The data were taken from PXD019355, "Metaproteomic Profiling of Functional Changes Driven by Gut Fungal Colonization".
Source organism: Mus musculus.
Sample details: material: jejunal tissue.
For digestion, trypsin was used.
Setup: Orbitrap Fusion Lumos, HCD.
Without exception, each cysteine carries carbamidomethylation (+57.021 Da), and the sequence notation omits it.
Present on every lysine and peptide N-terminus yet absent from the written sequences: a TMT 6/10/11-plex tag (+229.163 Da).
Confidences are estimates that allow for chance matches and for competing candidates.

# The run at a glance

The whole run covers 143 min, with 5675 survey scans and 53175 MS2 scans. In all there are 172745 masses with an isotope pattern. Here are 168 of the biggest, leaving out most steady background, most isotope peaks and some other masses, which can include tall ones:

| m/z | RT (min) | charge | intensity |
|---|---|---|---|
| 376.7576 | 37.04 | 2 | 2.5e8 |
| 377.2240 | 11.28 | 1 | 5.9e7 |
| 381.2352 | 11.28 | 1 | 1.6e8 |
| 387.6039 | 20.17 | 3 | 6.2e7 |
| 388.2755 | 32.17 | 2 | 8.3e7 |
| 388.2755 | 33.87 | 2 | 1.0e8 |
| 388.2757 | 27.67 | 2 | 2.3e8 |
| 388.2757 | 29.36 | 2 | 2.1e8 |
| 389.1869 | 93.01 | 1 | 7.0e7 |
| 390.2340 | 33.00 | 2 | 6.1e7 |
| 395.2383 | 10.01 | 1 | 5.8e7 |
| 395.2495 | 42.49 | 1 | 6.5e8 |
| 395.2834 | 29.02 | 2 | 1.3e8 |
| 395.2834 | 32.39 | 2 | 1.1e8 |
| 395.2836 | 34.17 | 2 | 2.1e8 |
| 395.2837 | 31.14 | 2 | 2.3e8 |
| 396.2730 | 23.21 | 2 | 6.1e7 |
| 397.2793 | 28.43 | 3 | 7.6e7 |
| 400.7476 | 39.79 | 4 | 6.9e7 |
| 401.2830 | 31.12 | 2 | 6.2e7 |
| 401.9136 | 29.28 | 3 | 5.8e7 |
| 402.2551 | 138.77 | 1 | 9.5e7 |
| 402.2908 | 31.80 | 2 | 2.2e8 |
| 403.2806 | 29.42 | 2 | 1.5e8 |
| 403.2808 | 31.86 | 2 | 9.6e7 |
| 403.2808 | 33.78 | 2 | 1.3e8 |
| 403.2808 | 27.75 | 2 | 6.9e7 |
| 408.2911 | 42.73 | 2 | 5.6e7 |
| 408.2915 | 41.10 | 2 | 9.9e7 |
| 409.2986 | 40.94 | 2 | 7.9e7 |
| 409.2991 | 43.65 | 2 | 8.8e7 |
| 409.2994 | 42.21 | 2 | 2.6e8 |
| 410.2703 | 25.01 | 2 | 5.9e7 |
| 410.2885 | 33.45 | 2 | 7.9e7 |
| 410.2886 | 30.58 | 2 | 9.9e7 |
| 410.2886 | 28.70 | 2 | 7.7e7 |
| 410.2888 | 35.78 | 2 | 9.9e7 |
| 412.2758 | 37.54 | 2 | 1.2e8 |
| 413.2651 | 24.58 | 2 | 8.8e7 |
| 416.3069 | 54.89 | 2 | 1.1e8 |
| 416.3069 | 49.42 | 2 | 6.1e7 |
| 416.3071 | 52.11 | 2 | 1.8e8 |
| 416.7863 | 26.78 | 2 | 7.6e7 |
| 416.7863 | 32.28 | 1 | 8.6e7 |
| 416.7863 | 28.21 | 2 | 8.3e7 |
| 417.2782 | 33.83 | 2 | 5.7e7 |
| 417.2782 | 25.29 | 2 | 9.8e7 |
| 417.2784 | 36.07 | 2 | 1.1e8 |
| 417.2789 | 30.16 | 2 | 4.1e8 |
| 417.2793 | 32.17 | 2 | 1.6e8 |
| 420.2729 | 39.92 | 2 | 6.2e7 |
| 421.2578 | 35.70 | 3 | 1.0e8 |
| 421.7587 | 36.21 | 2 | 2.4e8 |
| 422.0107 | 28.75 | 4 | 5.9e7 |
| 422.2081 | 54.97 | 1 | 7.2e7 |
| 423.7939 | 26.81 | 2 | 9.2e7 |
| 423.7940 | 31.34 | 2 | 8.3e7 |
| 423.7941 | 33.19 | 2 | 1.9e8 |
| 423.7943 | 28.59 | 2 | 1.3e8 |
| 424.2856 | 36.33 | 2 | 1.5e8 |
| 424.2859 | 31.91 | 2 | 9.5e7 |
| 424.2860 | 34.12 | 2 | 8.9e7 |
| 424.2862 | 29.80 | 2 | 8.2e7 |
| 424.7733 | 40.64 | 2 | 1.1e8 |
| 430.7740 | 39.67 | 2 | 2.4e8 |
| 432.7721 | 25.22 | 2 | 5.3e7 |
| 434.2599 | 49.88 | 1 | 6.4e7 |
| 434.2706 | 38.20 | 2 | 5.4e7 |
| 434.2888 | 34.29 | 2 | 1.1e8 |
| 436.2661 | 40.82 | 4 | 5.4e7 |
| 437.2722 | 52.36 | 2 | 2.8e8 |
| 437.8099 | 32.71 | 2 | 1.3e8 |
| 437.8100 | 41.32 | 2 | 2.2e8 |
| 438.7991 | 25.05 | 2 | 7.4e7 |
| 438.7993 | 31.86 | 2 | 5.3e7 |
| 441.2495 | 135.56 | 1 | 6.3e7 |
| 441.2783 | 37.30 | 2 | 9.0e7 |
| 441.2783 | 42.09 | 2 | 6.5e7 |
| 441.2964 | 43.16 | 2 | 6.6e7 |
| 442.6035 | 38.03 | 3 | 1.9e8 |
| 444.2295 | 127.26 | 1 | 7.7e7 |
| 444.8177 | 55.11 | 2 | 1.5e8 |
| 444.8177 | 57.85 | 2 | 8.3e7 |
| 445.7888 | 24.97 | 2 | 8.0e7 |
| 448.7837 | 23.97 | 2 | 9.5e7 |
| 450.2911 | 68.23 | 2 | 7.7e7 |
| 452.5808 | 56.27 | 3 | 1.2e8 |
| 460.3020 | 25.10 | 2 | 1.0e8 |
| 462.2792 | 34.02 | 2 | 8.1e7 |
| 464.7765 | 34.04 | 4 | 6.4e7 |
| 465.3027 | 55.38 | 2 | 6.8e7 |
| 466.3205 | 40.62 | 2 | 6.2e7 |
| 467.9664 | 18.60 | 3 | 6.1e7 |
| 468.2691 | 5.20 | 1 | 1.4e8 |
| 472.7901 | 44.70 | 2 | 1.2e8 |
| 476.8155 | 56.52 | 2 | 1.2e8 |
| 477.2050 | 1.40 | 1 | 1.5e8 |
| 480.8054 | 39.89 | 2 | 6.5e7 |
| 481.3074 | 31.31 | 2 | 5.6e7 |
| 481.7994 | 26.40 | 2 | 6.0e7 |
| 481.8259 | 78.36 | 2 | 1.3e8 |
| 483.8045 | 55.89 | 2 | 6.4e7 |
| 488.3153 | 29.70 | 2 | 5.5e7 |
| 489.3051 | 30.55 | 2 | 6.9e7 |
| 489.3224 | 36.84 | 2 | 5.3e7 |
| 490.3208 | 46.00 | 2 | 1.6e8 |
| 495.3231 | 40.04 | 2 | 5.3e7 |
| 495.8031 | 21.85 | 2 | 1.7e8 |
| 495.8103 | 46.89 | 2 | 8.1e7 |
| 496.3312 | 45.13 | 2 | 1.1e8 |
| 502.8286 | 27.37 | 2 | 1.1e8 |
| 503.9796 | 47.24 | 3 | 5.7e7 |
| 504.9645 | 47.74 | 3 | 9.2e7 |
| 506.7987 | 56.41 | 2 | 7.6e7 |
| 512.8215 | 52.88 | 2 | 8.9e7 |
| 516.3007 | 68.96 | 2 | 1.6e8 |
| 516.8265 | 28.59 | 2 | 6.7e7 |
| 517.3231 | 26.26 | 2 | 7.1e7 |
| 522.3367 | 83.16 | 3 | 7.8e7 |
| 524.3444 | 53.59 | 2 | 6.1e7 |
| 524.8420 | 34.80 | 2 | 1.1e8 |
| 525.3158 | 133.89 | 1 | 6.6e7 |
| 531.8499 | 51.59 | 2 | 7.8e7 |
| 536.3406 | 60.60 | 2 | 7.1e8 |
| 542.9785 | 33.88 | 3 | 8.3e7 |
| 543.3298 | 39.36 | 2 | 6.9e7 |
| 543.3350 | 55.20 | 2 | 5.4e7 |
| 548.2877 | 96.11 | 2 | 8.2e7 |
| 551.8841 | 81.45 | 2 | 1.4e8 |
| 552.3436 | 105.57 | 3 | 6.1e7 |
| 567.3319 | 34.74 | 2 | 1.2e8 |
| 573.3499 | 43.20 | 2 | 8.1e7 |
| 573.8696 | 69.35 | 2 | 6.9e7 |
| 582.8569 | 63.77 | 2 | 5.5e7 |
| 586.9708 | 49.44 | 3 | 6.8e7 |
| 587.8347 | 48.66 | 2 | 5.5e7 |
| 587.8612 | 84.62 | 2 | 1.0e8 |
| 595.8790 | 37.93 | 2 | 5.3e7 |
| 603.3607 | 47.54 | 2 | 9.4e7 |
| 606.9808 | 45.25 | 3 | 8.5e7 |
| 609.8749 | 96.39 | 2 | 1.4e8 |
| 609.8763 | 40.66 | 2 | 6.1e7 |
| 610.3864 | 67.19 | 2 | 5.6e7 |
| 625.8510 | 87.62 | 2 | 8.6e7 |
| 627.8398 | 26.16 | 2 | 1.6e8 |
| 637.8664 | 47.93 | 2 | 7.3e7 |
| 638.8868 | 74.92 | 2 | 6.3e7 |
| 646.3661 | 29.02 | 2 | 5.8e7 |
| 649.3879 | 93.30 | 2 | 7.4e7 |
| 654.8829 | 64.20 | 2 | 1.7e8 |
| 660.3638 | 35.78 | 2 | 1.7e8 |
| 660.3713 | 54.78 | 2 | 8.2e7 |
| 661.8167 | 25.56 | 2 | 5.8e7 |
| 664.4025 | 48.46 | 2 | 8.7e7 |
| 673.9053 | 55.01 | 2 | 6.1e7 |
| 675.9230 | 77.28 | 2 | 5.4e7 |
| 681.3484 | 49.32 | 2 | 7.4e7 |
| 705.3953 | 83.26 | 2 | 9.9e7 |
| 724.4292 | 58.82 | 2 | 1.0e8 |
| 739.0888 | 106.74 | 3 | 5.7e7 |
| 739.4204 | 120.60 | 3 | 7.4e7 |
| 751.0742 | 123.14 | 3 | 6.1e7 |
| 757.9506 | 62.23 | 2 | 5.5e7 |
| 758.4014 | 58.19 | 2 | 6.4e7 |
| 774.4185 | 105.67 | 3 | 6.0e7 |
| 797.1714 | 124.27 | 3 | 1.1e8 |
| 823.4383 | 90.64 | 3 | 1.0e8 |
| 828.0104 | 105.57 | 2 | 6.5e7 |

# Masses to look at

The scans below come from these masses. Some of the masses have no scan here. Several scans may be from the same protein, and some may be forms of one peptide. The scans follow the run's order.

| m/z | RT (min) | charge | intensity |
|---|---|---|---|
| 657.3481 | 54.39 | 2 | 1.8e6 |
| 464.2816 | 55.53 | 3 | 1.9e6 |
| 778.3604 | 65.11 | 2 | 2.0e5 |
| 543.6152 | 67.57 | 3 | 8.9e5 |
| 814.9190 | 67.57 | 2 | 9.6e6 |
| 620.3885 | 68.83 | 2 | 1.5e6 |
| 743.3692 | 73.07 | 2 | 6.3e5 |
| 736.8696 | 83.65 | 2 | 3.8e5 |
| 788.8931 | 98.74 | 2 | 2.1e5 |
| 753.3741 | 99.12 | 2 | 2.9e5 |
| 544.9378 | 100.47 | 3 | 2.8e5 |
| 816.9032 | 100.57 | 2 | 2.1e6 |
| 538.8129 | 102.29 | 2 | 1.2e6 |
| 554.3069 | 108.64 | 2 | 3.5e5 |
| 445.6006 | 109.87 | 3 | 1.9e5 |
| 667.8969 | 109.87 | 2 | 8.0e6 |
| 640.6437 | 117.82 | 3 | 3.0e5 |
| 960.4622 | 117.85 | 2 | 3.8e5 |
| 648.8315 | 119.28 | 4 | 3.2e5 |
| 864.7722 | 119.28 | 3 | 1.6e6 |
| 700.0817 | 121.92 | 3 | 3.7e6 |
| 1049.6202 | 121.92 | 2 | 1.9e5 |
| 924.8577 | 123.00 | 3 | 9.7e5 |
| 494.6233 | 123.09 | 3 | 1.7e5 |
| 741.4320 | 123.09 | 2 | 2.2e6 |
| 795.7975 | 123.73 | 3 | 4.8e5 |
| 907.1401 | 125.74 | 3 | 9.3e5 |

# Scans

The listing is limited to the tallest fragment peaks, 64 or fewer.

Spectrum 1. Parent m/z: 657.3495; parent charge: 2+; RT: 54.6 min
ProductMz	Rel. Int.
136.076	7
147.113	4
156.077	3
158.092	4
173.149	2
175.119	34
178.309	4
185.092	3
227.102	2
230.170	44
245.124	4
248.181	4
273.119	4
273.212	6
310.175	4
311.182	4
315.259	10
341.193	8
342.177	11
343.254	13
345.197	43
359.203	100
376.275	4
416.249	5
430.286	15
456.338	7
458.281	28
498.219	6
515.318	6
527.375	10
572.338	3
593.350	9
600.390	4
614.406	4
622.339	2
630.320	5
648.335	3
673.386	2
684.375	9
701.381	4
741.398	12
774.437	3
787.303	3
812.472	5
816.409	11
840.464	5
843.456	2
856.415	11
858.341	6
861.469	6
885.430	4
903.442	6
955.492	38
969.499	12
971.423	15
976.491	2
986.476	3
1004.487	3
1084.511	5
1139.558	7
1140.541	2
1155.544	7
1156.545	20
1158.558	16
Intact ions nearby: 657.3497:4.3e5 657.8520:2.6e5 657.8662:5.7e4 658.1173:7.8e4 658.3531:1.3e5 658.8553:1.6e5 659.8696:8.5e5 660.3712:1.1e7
Likeliest peptide: DLPEGVDPSR
Certainty: 99%
Other possibilities: none found
From: Villin-1 (Vil1, Q62468)
Explained peaks: 175.119: y1, 359.203: y3, 630.320: y6, 856.415: y8, 969.499: y9, 345.197: b1, 458.281: b2, 684.375: b4, 741.398: b5, 840.464: b6, 955.492: b7, 158.092: y1-NH3, 245.124: y2-NH3, 341.193: y3-H2O, 342.177: y3-NH3, 430.286: a2, 812.472: a6, 185.092: internal PS, 227.102: internal PE, 498.219: internal PEGVD, 230.170: whole tag

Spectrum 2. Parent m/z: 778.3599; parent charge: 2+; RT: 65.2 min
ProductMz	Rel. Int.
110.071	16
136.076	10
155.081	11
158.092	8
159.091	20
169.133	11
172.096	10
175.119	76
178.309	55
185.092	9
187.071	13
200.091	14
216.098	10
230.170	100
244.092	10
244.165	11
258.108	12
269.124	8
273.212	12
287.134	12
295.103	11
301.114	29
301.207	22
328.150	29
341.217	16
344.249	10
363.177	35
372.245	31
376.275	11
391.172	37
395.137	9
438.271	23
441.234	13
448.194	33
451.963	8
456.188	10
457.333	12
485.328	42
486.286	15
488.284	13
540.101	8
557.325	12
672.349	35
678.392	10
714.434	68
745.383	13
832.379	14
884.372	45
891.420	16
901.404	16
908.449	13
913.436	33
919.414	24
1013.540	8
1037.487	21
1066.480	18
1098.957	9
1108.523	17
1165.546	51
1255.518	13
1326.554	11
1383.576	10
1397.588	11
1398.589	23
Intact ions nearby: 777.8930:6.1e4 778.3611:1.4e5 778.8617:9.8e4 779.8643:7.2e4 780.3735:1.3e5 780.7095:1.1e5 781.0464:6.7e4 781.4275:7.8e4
Likeliest peptide: AGGAADCSFWER
Certainty: 99%
Other possibilities: none found
From: Proteasome subunit beta type-5 (Psmb5, O55234)
Explained peaks: 175.119: y1, 884.372: y6, 1255.518: y11, 301.207: b1, 486.286: b4, 557.325: b5, 672.349: b6, 832.379: b7, 919.414: b8, 1066.480: b9, 158.092: y1-NH3, 287.134: y2-NH3, 901.404: b8-H2O, 273.212: a1, 891.420: a8, 258.108: internal AAD, 395.137: internal CSF, 159.091: imm W, 230.170: whole tag

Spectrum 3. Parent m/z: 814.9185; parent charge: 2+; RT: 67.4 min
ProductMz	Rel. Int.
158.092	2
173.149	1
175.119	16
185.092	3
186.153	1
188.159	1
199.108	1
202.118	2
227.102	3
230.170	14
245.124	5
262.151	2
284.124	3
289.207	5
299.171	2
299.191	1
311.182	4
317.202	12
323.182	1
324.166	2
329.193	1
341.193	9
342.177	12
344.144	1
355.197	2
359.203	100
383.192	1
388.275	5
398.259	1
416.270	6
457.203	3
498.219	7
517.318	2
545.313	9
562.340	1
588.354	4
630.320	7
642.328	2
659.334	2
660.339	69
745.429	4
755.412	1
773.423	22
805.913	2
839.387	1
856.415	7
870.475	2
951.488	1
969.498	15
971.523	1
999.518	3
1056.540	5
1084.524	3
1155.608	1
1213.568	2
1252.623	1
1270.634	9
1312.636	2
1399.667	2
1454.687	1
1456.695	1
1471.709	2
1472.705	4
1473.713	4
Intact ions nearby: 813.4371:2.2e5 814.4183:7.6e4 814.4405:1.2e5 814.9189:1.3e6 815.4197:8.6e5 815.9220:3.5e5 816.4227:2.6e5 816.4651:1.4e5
Relative to scan 1, the neutral mass is about 315.14 Da heavier. Recurring here: that scan's y1, y3, y6, y8 and y9. Shifted by that mass: scan 1's b1 to 660.339 (b4 here), b2 to 773.423 (b5 here), b4 to 999.518 (b7 here), b5 to 1056.540 (b8 here), b6 to 1155.608 (b9 here).
Likeliest peptide: SVEDLPEGVDPSR
Certainty: 99%
Other possibilities: none found
From: Villin-1 (Vil1, Q62468)
Explained peaks: 175.119: y1, 262.151: y2, 359.203: y3, 630.320: y6, 856.415: y8, 969.498: y9, 1084.524: y10, 1213.568: y11, 1312.636: y12, 317.202: b1, 416.270: b2, 545.313: b3, 660.339: b4, 773.423: b5, 870.475: b6, 999.518: b7, 1056.540: b8, 1155.608: b9, 1270.634: b10, 158.092: y1-NH3, 245.124: y2-NH3, 341.193: y3-H2O, 342.177: y3-NH3, 457.203: y4-NH3, 839.387: y8-NH3, 951.488: y9-H2O, 398.259: b2-H2O, 642.328: b4-H2O, 755.412: b5-H2O, 1252.623: b10-H2O, 289.207: a1, 388.275: a2, 517.318: a3, 745.429: a5, 971.523: a7, 805.913: parent-H2O²⁺, 185.092: internal PS, 199.108: internal PE-CO, 227.102: internal PE, 284.124: internal PEG, 344.144: internal VED, 383.192: internal PEGV, 498.219: internal PEGVD, 230.170: whole tag

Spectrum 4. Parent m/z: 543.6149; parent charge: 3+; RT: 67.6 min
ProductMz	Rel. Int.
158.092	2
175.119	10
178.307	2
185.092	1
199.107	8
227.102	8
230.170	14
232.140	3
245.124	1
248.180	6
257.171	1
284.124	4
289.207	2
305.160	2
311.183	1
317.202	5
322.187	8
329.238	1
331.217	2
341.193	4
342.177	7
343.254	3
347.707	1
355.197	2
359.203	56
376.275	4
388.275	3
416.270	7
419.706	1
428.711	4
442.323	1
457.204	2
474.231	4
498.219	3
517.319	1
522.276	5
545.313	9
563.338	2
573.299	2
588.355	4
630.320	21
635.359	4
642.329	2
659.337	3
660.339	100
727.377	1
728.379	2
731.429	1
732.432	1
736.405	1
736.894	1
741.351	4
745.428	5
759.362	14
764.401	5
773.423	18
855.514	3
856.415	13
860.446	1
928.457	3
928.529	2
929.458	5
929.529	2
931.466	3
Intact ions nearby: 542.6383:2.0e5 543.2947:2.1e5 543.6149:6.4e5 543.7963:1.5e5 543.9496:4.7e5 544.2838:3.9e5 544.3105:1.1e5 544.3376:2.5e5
The same neutral mass as scan 3, in a different charge state and at about the same time. Shared peaks include scan 3's b2, b3, b4, b5, y1, y3, y6 and y8.
Likeliest peptide: SVEDLPEGVDPSR
Certainty: 99%
Other possibilities: none found
From: Villin-1 (Vil1, Q62468)
Explained peaks: 175.119: y1, 359.203: y3, 474.231: y4, 573.299: y5, 630.320: y6, 759.362: y7, 856.415: y8, 428.711: y8²⁺, 317.202: b1, 416.270: b2, 545.313: b3, 660.339: b4, 773.423: b5, 158.092: y1-NH3, 245.124: y2-NH3, 341.193: y3-H2O, 342.177: y3-NH3, 457.204: y4-NH3, 741.351: y7-H2O, 419.706: y8-H2O²⁺, 642.329: b4-H2O, 289.207: a1, 388.275: a2, 517.319: a3, 745.428: a5, 185.092: internal PS, 199.107: internal PE-CO, 227.102: internal PE, 284.124: internal PEG, 498.219: internal PEGVD, 230.170: whole tag

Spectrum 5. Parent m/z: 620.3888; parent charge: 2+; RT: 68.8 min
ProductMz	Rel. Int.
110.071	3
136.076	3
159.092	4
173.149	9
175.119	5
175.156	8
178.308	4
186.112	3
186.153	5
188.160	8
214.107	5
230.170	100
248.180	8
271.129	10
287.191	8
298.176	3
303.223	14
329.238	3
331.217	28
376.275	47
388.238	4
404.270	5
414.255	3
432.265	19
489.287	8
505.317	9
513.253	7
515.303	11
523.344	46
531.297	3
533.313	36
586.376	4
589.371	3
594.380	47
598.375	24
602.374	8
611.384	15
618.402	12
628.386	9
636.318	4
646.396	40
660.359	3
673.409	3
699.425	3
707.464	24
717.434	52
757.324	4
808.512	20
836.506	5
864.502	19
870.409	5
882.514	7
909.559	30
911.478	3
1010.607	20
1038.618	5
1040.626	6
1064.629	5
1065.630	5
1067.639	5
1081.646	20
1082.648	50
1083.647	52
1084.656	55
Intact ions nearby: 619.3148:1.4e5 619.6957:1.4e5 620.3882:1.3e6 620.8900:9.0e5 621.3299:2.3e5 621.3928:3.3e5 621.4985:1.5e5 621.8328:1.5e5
Likeliest peptide: TTTLAFK
Certainty: 99%
Other possibilities: none found
From: Proteasome subunit beta type-5 (Psmb5, O55234) (or a close relative)
Explained peaks: 376.275: y1, 523.344: y2, 594.380: y3, 707.464: y4, 808.512: y5, 909.559: y6, 331.217: b1, 432.265: b2, 533.313: b3, 646.396: b4, 717.434: b5, 864.502: b6, 414.255: b2-H2O, 515.303: b3-H2O, 628.386: b4-H2O, 699.425: b5-H2O, 303.223: a1, 404.270: a2, 505.317: a3, 618.402: a4, 836.506: a6, 611.384: parent-H2O²⁺, 230.170: whole tag

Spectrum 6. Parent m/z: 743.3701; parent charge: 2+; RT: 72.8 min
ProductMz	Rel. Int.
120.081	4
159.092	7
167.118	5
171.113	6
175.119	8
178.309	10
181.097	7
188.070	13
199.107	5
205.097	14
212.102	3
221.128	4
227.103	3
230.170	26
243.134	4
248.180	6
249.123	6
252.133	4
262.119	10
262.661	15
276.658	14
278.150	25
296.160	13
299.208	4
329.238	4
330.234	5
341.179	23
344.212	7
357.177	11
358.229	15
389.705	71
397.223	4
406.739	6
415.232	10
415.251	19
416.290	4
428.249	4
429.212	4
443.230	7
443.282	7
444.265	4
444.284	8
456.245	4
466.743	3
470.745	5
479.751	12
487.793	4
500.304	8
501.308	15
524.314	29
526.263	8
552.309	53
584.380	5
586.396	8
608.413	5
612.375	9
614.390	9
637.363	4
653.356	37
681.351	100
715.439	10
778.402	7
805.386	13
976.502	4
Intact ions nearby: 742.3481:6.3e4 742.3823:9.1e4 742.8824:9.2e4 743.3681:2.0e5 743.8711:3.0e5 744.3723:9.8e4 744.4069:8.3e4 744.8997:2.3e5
Likeliest peptide: QGHEPPTFTGW
Certainty: 99%
Other possibilities: none found
From: Villin-1 (Vil1, Q62468) (or a close relative)
Explained peaks: 205.097: y1, 262.119: y2, 805.386: y7, 358.229: b1, 415.251: b2, 552.309: b3, 681.351: b4, 778.402: b5, 389.705: b5²⁺, 976.502: b7, 479.751: b7-H2O²⁺, 330.234: a1, 524.314: a3, 653.356: a4, 171.113: internal PT-CO, 181.097: internal PT-H2O, 199.107: internal PT, 221.128: internal TF-CO, 227.103: internal EP, 249.123: internal TF, 278.150: internal PPT-H2O, 296.160: internal PPT, 443.230: internal PPTF, 120.081: imm F, 159.092: imm W, 230.170: whole tag

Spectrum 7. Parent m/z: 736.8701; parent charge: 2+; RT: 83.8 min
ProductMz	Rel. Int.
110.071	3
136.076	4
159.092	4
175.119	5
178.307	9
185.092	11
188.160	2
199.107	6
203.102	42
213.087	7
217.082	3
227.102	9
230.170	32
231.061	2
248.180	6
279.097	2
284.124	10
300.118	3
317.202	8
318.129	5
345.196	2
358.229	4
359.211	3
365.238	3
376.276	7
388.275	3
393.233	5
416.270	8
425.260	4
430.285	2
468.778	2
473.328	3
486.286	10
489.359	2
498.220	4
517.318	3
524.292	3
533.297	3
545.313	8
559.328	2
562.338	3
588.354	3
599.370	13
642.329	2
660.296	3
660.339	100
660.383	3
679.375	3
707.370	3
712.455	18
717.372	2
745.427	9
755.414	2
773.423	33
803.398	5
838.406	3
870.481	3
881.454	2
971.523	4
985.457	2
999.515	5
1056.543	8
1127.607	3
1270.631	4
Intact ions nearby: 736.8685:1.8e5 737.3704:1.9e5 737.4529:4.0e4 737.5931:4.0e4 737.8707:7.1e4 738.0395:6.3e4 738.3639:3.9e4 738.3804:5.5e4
Against scan 3, the neutral mass is about 156.10 Da lighter. Recurring here: scan 3's b2, b3, b4, b5, b6, b7, b8 and b10. Moved by the same mass: that scan's y3 to 203.102 (y2 here).
Likeliest peptide: SVEDLPEGVDPS
Certainty: 99%
Other possibilities: none found
From: Villin-1 (Vil1, Q62468)
Explained peaks: 203.102: y2, 318.129: y3, 317.202: b1, 416.270: b2, 545.313: b3, 660.339: b4, 773.423: b5, 870.481: b6, 999.515: b7, 1056.543: b8, 1270.631: b10, 185.092: y2-H2O, 300.118: y3-H2O, 642.329: b4-H2O, 755.414: b5-H2O, 388.275: a2, 517.318: a3, 745.427: a5, 971.523: a7, 199.107: internal PE-CO, 213.087: internal DP, 227.102: internal PE, 284.124: internal PEG, 498.220: internal PEGVD, 230.170: whole tag

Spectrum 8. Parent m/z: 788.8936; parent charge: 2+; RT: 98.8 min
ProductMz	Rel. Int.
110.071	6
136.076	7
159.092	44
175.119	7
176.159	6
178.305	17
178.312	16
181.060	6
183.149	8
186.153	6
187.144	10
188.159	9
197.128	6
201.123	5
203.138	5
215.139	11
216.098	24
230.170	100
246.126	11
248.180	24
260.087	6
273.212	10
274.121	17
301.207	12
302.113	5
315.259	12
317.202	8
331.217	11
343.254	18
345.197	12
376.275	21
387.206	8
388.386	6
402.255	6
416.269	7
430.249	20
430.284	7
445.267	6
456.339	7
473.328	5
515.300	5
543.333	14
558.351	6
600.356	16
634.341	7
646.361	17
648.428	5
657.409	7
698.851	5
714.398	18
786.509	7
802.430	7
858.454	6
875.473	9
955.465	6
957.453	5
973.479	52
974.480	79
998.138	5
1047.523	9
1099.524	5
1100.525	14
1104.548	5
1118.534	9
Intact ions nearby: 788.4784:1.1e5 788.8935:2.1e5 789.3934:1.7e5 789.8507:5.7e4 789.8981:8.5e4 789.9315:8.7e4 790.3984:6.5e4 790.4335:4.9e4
Likeliest peptide: AELGNSGDWSQIA
Certainty: 99%
Other possibilities: none found
From: Villin-1 (Vil1, Q62468)
Explained peaks: 203.138: y2, 301.207: b1, 430.249: b2, 543.333: b3, 600.356: b4, 714.398: b5, 858.454: b7, 973.479: b8, 955.465: b8-H2O, 273.212: a1, 402.255: a2, 260.087: internal SGD, 159.092: imm W, 230.170: whole tag

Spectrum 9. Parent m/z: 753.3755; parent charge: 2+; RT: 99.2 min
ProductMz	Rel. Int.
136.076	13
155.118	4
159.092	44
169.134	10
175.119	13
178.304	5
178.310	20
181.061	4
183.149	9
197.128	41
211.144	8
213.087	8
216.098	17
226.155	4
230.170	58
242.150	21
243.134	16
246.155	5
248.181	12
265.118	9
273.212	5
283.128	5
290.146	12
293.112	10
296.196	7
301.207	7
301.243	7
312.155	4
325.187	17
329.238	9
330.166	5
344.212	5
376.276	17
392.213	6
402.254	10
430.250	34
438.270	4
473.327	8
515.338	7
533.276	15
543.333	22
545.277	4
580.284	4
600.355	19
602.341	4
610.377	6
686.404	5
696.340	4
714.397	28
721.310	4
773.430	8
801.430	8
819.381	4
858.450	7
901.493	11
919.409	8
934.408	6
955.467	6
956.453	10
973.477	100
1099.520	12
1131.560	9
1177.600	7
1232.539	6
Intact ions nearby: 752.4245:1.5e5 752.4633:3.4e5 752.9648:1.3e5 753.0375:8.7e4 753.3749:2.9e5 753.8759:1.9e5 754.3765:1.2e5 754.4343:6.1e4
Relative to scan 8, this peptide measures about 71.04 Da lighter. Recurring here: scan 8's b1, b2, b3, b4, b5, b7 and b8.
Likeliest peptide: AELGNSGDWSQI
Certainty: 99%
Other possibilities: none found
From: Villin-1 (Vil1, Q62468)
Explained peaks: 533.276: y4, 301.207: b1, 430.250: b2, 543.333: b3, 600.355: b4, 714.397: b5, 801.430: b6, 858.450: b7, 973.477: b8, 242.150: y2-H2O, 243.134: y2-NH3, 330.166: y3-NH3, 955.467: b8-H2O, 956.453: b8-NH3, 273.212: a1, 402.254: a2, 515.338: a3, 686.404: a5, 773.430: a6, 216.098: internal SQ, 159.092: imm W, 230.170: whole tag

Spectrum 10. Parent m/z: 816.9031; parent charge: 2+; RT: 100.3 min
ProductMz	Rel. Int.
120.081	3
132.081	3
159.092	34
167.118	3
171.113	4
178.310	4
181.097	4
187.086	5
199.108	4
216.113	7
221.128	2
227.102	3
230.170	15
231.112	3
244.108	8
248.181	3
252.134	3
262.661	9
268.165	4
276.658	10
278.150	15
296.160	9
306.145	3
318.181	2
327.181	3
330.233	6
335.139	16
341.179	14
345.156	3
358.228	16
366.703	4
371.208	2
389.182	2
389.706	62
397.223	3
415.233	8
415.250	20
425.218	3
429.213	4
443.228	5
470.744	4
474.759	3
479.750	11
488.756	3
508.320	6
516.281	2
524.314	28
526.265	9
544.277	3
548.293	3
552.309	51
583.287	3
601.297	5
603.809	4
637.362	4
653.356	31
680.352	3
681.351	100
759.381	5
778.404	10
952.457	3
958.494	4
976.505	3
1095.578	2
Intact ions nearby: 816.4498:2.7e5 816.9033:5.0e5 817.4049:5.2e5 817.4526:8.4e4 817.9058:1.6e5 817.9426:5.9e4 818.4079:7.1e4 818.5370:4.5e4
Compared with scan 6, this peptide measures about 147.07 Da heavier. Shared peaks include scan 6's b1, b2, b3, b4, b5 and b7. Shifted by that mass: that scan's y7 to 952.457 (y8 here).
Likeliest peptide: QGHEPPTFTGWF
Certainty: 99%
Other possibilities: none found
From: Villin-1 (Vil1, Q62468) (or a close relative)
Explained peaks: 952.457: y8, 358.228: b1, 415.250: b2, 552.309: b3, 681.351: b4, 778.404: b5, 976.505: b7, 488.756: b7²⁺, 958.494: b7-H2O, 479.750: b7-H2O²⁺, 603.809: b9-H2O²⁺, 330.233: a1, 524.314: a3, 653.356: a4, 171.113: internal PT-CO, 181.097: internal PT-H2O, 199.108: internal PT, 216.113: internal GW-CO, 227.102: internal EP, 244.108: internal GW, 278.150: internal PPT-H2O, 296.160: internal PPT, 306.145: internal FTG, 345.156: internal TGW, 443.228: internal PPTF, 544.277: internal PPTFT, 601.297: internal PPTFTG, 120.081: imm F, 159.092: imm W, 230.170: whole tag

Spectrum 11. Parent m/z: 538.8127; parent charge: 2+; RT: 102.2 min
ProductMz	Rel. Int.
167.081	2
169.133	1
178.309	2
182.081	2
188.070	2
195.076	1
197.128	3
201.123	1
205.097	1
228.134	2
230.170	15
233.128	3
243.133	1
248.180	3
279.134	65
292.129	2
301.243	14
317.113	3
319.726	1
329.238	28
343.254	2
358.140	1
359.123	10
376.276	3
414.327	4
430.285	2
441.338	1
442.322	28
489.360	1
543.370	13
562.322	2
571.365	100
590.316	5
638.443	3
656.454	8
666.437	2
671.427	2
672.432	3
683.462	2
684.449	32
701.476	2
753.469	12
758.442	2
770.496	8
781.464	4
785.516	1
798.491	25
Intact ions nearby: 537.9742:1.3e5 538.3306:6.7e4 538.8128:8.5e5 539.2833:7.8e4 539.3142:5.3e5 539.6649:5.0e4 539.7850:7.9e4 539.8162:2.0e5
Likeliest peptide: VIEINPY
Certainty: 98%
Other possibilities: none found
From: Proteasome subunit beta type-5 (Psmb5, O55234) (or a close relative)
Explained peaks: 182.081: y1, 279.134: y2, 329.238: b1, 442.322: b2, 571.365: b3, 684.449: b4, 798.491: b5, 666.437: b4-H2O, 781.464: b5-NH3, 301.243: a1, 414.327: a2, 543.370: a3, 656.454: a4, 770.496: a5, 228.134: internal IN, 243.133: internal IE, 230.170: whole tag

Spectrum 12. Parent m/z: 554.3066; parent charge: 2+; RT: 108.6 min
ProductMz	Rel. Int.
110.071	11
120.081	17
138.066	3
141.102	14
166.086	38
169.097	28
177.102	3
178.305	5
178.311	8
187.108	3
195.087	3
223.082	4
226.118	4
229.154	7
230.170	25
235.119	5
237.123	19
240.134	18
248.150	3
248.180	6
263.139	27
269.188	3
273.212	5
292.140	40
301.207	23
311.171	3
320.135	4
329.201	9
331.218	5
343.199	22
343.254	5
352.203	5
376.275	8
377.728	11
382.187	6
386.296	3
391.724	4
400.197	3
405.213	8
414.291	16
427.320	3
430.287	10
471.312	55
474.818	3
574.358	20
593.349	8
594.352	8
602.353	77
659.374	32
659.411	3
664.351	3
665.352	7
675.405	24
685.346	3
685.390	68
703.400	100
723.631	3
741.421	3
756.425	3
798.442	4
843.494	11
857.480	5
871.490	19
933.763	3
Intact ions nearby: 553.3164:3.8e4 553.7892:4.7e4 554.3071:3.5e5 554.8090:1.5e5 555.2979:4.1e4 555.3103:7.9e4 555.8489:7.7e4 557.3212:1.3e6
Likeliest peptide: ALGMTPAAF
Certainty: 99%
Other possibilities: none found
From: Villin-1 (Vil1, Q62468)
Explained peaks: 166.086: y1, 237.123: y2, 405.213: y4, 301.207: b1, 414.291: b2, 471.312: b3, 602.353: b4, 703.400: b5, 871.490: b7, 685.390: b5-H2O, 273.212: a1, 386.296: a2, 574.358: a4, 675.405: a5, 843.494: a7, 141.102: internal PA-CO, 169.097: internal PA, 240.134: internal PAA, 120.081: imm F, 230.170: whole tag

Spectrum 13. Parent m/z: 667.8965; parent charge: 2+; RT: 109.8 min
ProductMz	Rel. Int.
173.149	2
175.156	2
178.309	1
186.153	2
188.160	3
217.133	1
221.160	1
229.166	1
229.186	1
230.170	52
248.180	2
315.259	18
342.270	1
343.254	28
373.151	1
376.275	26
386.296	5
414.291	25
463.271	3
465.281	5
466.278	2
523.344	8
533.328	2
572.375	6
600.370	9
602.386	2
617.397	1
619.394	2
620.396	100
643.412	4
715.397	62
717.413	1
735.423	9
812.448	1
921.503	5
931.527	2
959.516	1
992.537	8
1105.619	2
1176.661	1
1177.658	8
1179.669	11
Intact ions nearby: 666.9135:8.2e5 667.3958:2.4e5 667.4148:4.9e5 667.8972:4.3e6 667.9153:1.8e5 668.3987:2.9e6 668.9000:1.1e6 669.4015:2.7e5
Likeliest peptide: LAWDPFK
Certainty: 99%
Other possibilities: none found
From: Villin-1 (Vil1, Q62468)
Explained peaks: 376.275: y1, 523.344: y2, 620.396: y3, 735.423: y4, 921.503: y5, 992.537: y6, 343.254: b1, 414.291: b2, 600.370: b3, 715.397: b4, 812.448: b5, 959.516: b6, 602.386: y3-H2O, 717.413: y4-H2O, 315.259: a1, 386.296: a2, 572.375: a3, 931.527: a6, 373.151: internal AWD, 230.170: whole tag

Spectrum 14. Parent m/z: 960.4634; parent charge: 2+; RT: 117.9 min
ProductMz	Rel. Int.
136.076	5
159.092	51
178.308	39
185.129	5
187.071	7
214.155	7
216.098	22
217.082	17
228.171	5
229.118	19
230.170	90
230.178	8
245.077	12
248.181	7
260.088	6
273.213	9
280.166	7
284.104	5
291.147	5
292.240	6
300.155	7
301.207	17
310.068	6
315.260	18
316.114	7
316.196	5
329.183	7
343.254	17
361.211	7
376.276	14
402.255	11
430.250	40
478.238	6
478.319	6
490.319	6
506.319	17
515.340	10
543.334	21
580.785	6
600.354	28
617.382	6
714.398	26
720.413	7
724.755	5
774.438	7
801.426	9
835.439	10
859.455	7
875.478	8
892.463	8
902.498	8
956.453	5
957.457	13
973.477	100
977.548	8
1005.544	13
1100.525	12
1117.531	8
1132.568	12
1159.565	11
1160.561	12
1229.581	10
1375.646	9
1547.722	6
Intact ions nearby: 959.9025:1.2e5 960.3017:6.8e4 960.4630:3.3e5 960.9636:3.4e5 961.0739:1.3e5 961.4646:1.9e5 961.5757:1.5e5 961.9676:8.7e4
Compared with scan 8, the neutral mass is about 343.14 Da heavier. Shared peaks include that scan's b1, b2, b3, b4, b5 and b8.
Likeliest peptide: AELGNSGDWSQIADEV
Certainty: 99%
Other possibilities: none found
From: Villin-1 (Vil1, Q62468)
Explained peaks: 301.207: b1, 430.250: b2, 543.334: b3, 600.354: b4, 714.398: b5, 801.426: b6, 973.477: b8, 1159.565: b9, 229.118: y2-H2O, 956.453: b8-NH3, 273.213: a1, 402.255: a2, 515.340: a3, 185.129: internal IA, 187.071: internal AD, 216.098: internal SQ, 217.082: internal DE-CO, 245.077: internal DE, 260.088: internal SGD, 300.155: internal ELG, 316.114: internal ADE, 329.183: internal SQI, 159.092: imm W, 230.170: whole tag, 1160.561: b9 iso1

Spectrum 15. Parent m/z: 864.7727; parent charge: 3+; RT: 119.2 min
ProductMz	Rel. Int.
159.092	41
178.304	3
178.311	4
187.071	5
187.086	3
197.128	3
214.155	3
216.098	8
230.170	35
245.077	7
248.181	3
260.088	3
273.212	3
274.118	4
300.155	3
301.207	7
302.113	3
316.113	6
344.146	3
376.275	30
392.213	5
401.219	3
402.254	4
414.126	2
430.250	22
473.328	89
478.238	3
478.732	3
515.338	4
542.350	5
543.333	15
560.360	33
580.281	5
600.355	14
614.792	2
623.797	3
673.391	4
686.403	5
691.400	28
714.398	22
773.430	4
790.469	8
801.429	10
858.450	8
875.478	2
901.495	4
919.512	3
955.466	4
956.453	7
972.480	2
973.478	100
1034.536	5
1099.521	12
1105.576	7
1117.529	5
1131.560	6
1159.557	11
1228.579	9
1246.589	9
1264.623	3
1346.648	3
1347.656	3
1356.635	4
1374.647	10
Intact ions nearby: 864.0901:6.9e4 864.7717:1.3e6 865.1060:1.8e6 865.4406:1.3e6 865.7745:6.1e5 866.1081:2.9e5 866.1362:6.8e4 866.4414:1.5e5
Relative to scan 14, the neutral mass is about 672.38 Da heavier. Shared peaks include that scan's b1, b2, b3, b4, b5, b6, b8 and b9.
Likeliest peptide: AELGNSGDWSQIADEVMSPK
Certainty: 99%
Other possibilities: none found
From: Villin-1 (Vil1, Q62468)
Explained peaks: 376.275: y1, 473.328: y2, 560.360: y3, 691.400: y4, 790.469: y5, 919.512: y6, 1034.536: y7, 1105.576: y8, 301.207: b1, 430.250: b2, 543.333: b3, 600.355: b4, 714.398: b5, 801.429: b6, 858.450: b7, 973.478: b8, 1159.557: b9, 1246.589: b10, 1374.647: b11, 542.350: y3-H2O, 673.391: y4-H2O, 901.495: y6-H2O, 955.466: b8-H2O, 956.453: b8-NH3, 1228.579: b10-H2O, 1356.635: b11-H2O, 273.212: a1, 402.254: a2, 515.338: a3, 686.403: a5, 773.430: a6, 1131.560: a9, 1346.648: a11, 187.071: internal AD, 216.098: internal SQ, 245.077: internal DE, 260.088: internal SGD, 274.118: internal WS, 300.155: internal ELG, 302.113: internal DW, 316.113: internal ADE, 344.146: internal DEV, 159.092: imm W, 230.170: whole tag, 1347.656: a11 iso1

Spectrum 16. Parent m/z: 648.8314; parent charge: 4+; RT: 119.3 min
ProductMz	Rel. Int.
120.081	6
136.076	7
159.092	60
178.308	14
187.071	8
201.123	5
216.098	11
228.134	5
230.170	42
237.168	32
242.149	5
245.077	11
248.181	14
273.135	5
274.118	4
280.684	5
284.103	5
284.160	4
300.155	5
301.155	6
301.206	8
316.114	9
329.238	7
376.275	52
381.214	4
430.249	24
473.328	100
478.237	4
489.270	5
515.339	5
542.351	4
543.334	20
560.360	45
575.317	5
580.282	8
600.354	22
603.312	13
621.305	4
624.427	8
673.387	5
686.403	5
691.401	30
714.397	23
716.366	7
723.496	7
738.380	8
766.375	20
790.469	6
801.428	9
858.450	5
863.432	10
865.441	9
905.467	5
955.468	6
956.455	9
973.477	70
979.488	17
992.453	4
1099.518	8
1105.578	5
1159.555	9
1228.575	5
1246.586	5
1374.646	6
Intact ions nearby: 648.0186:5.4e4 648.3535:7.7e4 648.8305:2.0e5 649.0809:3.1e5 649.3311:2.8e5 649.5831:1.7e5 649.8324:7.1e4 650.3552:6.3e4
The same neutral mass as scan 15, in a different charge state and at about the same time. Shared peaks include that scan's b10, b11, y1, y2, y3, y4, y5 and y8.
Likeliest peptide: AELGNSGDWSQIADEVMSPK
Certainty: 99%
Other possibilities: none found
From: Villin-1 (Vil1, Q62468)
Explained peaks: 376.275: y1, 473.328: y2, 237.168: y2²⁺, 560.360: y3, 280.684: y3²⁺, 691.401: y4, 790.469: y5, 1105.578: y8, 301.206: b1, 430.249: b2, 543.334: b3, 600.354: b4, 714.397: b5, 801.428: b6, 858.450: b7, 973.477: b8, 1159.555: b9, 1246.586: b10, 1374.646: b11, 542.351: y3-H2O, 673.387: y4-H2O, 955.468: b8-H2O, 956.455: b8-NH3, 1228.575: b10-H2O, 515.339: a3, 686.403: a5, 187.071: internal AD, 216.098: internal SQ, 242.149: internal QI, 245.077: internal DE, 274.118: internal WS, 300.155: internal ELG, 316.114: internal ADE, 159.092: imm W, 230.170: whole tag

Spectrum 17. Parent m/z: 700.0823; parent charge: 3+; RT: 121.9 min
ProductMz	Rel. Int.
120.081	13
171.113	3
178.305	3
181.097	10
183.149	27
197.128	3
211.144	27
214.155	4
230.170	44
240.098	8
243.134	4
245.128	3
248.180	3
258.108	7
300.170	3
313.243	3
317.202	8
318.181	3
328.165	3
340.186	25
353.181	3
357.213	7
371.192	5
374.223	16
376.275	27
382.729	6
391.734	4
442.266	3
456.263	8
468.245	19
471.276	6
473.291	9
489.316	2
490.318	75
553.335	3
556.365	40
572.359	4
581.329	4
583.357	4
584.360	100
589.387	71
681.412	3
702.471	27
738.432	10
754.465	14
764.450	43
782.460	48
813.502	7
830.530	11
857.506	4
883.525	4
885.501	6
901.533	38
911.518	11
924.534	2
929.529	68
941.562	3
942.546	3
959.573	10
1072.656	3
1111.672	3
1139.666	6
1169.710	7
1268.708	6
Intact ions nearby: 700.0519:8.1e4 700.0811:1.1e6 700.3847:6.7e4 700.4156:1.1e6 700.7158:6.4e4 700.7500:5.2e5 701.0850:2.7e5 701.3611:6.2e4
Likeliest peptide: SGPLPTFPLEQLVNK
Certainty: 99%
Other possibilities: none found
From: Villin-1 (Vil1, Q62468)
Explained peaks: 376.275: y1, 490.318: y2, 589.387: y3, 702.471: y4, 830.530: y5, 959.573: y6, 1072.656: y7, 1169.710: y8, 317.202: b1, 374.223: b2, 471.276: b3, 584.360: b4, 681.412: b5, 782.460: b6, 929.529: b7, 1139.666: b9, 1268.708: b10, 473.291: y2-NH3, 572.359: y3-NH3, 813.502: y5-NH3, 941.562: y6-H2O, 942.546: y6-NH3, 764.450: b6-H2O, 911.518: b7-H2O, 556.365: a4, 754.465: a6, 901.533: a7, 1111.672: a9, 183.149: internal PL-CO, 211.144: internal PL, 240.098: internal EQ-H2O, 243.134: internal LE, 245.128: internal FP, 258.108: internal EQ, 340.186: internal PLE, 353.181: internal LEQ-H2O, 371.192: internal LEQ, 468.245: internal PLEQ, 581.329: internal PLEQL, 120.081: imm F, 230.170: whole tag

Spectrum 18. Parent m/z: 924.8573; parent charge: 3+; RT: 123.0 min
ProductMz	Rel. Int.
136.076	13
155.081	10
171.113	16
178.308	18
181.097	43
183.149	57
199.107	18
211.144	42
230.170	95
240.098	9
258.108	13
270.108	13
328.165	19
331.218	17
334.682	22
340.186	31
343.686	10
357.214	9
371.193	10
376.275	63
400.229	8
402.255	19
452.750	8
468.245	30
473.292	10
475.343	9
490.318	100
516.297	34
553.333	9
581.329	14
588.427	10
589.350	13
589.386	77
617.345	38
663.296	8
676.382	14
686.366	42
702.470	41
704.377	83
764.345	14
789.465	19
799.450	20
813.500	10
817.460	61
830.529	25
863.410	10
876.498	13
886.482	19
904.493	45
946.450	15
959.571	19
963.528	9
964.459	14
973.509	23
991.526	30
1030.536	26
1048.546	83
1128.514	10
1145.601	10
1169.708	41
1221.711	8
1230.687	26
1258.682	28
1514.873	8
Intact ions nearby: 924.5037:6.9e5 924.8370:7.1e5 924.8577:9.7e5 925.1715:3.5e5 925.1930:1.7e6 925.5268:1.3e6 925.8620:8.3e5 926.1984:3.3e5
Relative to scan 17, this peptide measures about 674.32 Da heavier. Recurring here: scan 17's y1, y2, y3, y4, y5, y6 and y8. Shifted by that mass: that scan's b1 to 991.526 (b8 here), b2 to 1048.546 (b9 here), b3 to 1145.601 (b10 here), b4 to 1258.682 (b11 here).
Likeliest peptide: TANTSLSSGPLPTFPLEQLVNK
Certainty: 99%
Other possibilities: none found
From: Villin-1 (Vil1, Q62468)
Explained peaks: 376.275: y1, 490.318: y2, 589.386: y3, 702.470: y4, 830.529: y5, 959.571: y6, 1169.708: y8, 1514.873: y11, 331.218: b1, 402.255: b2, 516.297: b3, 617.345: b4, 704.377: b5, 817.460: b6, 904.493: b7, 991.526: b8, 1048.546: b9, 1145.601: b10, 1258.682: b11, 473.292: y2-NH3, 813.500: y5-NH3, 686.366: b5-H2O, 799.450: b6-H2O, 886.482: b7-H2O, 973.509: b8-H2O, 1030.536: b9-H2O, 589.350: a4, 676.382: a5, 789.465: a6, 876.498: a7, 963.528: a8, 1230.687: a11, 155.081: internal GP, 171.113: internal PT-CO, 181.097: internal PT-H2O, 183.149: internal PL-CO, 199.107: internal PT, 211.144: internal PL, 240.098: internal EQ-H2O, 258.108: internal EQ, 340.186: internal PLE, 371.193: internal LEQ, 468.245: internal PLEQ, 581.329: internal PLEQL, 230.170: whole tag

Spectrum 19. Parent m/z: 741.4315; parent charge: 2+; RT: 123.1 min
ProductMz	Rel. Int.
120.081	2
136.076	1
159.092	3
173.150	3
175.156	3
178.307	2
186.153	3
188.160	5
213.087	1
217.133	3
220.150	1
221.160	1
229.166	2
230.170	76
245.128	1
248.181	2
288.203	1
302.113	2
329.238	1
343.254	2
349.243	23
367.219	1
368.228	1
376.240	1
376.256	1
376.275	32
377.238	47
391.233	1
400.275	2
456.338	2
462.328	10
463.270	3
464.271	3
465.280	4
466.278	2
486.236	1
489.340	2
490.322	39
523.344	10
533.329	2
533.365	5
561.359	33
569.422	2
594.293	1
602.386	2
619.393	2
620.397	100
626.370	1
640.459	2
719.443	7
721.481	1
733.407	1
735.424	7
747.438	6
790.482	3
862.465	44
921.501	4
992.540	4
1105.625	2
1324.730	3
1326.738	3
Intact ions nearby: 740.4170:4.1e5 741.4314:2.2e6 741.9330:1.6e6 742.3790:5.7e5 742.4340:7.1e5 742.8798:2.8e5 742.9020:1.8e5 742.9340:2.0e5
Relative to scan 13, this peptide measures about 147.07 Da heavier. The peaks in common include scan 13's y1, y2, y3, y4, y5 and y6. Shifted by that mass: that scan's b1 to 490.322 (b2 here), b2 to 561.359 (b3 here), b3 to 747.438 (b4 here), b4 to 862.465 (b5 here).
Likeliest peptide: FLAWDPFK
Certainty: 99%
Other possibilities: none found
From: Villin-1 (Vil1, Q62468)
Explained peaks: 376.275: y1, 523.344: y2, 620.397: y3, 735.424: y4, 921.501: y5, 992.540: y6, 1105.625: y7, 377.238: b1, 490.322: b2, 561.359: b3, 747.438: b4, 862.465: b5, 602.386: y3-H2O, 349.243: a1, 462.328: a2, 533.365: a3, 719.443: a4, 213.087: internal DP, 217.133: internal PF-CO, 245.128: internal PF, 302.113: internal WD, 486.236: internal LAWD, 120.081: imm F, 159.092: imm W, 230.170: whole tag

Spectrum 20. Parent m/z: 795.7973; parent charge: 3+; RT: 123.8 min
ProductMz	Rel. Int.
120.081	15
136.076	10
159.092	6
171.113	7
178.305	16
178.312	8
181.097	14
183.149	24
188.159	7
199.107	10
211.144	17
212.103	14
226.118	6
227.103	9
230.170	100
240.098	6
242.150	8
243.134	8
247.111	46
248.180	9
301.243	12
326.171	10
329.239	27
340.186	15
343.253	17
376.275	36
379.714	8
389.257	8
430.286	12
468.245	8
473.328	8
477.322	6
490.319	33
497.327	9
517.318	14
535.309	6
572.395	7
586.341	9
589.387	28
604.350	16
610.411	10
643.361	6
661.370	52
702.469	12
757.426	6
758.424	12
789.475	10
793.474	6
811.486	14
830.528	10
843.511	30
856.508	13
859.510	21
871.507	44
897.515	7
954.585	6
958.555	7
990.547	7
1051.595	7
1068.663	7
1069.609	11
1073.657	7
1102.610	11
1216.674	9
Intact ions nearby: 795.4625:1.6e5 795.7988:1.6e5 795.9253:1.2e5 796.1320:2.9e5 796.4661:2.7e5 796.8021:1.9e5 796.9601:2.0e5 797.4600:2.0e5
Relative to scan 17, this peptide measures about 287.14 Da heavier. Shared peaks include that scan's y1, y2, y3, y4 and y5. Moved by the same mass: scan 17's b1 to 604.350 (b4 here), b2 to 661.370 (b5 here), b3 to 758.424 (b6 here), b4 to 871.507 (b7 here), b6 to 1069.609 (b9 here).
Likeliest peptide: SLSSGPLPTFPLEQLVNK
Certainty: 99%
Other possibilities: none found
From: Villin-1 (Vil1, Q62468)
Explained peaks: 376.275: y1, 490.319: y2, 589.387: y3, 702.469: y4, 830.528: y5, 430.286: b2, 517.318: b3, 604.350: b4, 661.370: b5, 758.424: b6, 871.507: b7, 1069.609: b9, 1216.674: b10, 586.341: b4-H2O, 643.361: b5-H2O, 1051.595: b9-H2O, 843.511: a7, 340.186: internal PLE, 468.245: internal PLEQ, 120.081: imm F, 230.170: whole tag

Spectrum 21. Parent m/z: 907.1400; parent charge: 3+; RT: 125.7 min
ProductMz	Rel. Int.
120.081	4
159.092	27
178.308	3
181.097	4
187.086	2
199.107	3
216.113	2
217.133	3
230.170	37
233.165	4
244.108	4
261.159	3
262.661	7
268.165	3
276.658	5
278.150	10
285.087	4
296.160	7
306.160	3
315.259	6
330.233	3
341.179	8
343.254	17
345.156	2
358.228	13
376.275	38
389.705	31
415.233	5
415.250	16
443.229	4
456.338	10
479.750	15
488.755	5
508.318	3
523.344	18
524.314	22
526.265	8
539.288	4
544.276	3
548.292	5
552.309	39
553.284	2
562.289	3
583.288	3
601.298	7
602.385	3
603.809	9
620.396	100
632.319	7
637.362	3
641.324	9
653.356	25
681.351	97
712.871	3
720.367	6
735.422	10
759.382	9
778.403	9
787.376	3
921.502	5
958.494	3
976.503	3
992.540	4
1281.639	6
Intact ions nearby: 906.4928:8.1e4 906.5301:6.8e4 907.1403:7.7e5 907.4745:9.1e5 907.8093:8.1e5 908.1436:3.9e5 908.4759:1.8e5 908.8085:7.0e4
Relative to scan 10, the neutral mass is about 1086.61 Da heavier. Shared peaks include that scan's b1, b2, b3, b4, b5, b7 and b7²⁺.
Likeliest peptide: QGHEPPTFTGWFLAWDPFK
Certainty: 99%
Other possibilities: none found
From: Villin-1 (Vil1, Q62468)
Explained peaks: 376.275: y1, 523.344: y2, 620.396: y3, 735.422: y4, 921.502: y5, 992.540: y6, 358.228: b1, 415.250: b2, 552.309: b3, 276.658: b3²⁺, 681.351: b4, 341.179: b4²⁺, 778.403: b5, 389.705: b5²⁺, 976.503: b7, 488.755: b7²⁺, 562.289: b8²⁺, 1281.639: b10, 641.324: b10²⁺, 602.385: y3-H2O, 958.494: b7-H2O, 479.750: b7-H2O²⁺, 553.284: b8-H2O²⁺, 603.809: b9-H2O²⁺, 632.319: b10-H2O²⁺, 330.233: a1, 524.314: a3, 653.356: a4, 181.097: internal PT-H2O, 199.107: internal PT, 216.113: internal GW-CO, 233.165: internal FL-CO, 244.108: internal GW, 261.159: internal FL, 278.150: internal PPT-H2O, 296.160: internal PPT, 345.156: internal TGW, 443.229: internal PPTF, 544.276: internal PPTFT, 601.298: internal PPTFTG, 120.081: imm F, 159.092: imm W, 230.170: whole tag

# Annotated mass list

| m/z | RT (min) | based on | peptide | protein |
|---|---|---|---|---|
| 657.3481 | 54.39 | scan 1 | DLPEGVDPSR | Vil1 |
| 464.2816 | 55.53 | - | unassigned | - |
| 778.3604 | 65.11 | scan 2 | AGGAADCSFWER | Psmb5 |
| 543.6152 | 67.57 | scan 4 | SVEDLPEGVDPSR | Vil1 |
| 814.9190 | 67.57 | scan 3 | SVEDLPEGVDPSR | Vil1 |
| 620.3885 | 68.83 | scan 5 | TTTLAFK | Psmb5 (or a close relative) |
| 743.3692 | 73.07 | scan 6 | QGHEPPTFTGW | Vil1 (or a close relative) |
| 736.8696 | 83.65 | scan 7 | SVEDLPEGVDPS | Vil1 |
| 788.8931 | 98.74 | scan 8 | AELGNSGDWSQIA | Vil1 |
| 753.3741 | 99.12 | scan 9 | AELGNSGDWSQI | Vil1 |
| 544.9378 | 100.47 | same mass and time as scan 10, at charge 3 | QGHEPPTFTGWF | Vil1 (or a close relative) |
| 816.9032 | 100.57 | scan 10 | QGHEPPTFTGWF | Vil1 (or a close relative) |
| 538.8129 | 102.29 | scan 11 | VIEINPY | Psmb5 (or a close relative) |
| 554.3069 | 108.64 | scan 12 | ALGMTPAAF | Vil1 |
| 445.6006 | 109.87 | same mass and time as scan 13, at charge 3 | LAWDPFK | Vil1 |
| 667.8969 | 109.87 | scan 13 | LAWDPFK | Vil1 |
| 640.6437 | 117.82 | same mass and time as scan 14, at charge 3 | AELGNSGDWSQIADEV | Vil1 |
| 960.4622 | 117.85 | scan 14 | AELGNSGDWSQIADEV | Vil1 |
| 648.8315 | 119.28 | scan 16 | AELGNSGDWSQIADEVMSPK | Vil1 |
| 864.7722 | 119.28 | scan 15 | AELGNSGDWSQIADEVMSPK | Vil1 |
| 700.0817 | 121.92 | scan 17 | SGPLPTFPLEQLVNK | Vil1 |
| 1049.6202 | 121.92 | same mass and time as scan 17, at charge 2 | SGPLPTFPLEQLVNK | Vil1 |
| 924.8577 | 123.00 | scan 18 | TANTSLSSGPLPTFPLEQLVNK | Vil1 |
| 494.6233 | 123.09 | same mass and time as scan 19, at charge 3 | FLAWDPFK | Vil1 |
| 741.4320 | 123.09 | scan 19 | FLAWDPFK | Vil1 |
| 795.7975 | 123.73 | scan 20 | SLSSGPLPTFPLEQLVNK | Vil1 |
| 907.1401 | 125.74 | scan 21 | QGHEPPTFTGWFLAWDPFK | Vil1 |

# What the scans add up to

- Scans 1, 3, 4, 6, 7, 8, 9, 10, 12, 13, 14, 15, 16, 17, 18, 19, 20 and 21: 16 peptides of Villin-1 (Vil1, Q62468). These scans cover residues 700-718, 730-749, 754-788 and 801-809 of its 827 residues. 2 of the peptides could also come from a close relative.
- Scans 2, 5 and 11: 3 peptides of Proteasome subunit beta type-5 (Psmb5, O55234). These scans cover residues 60-66, 93-99 and 105-116 of its 264 residues. 2 of the peptides could also come from a close relative.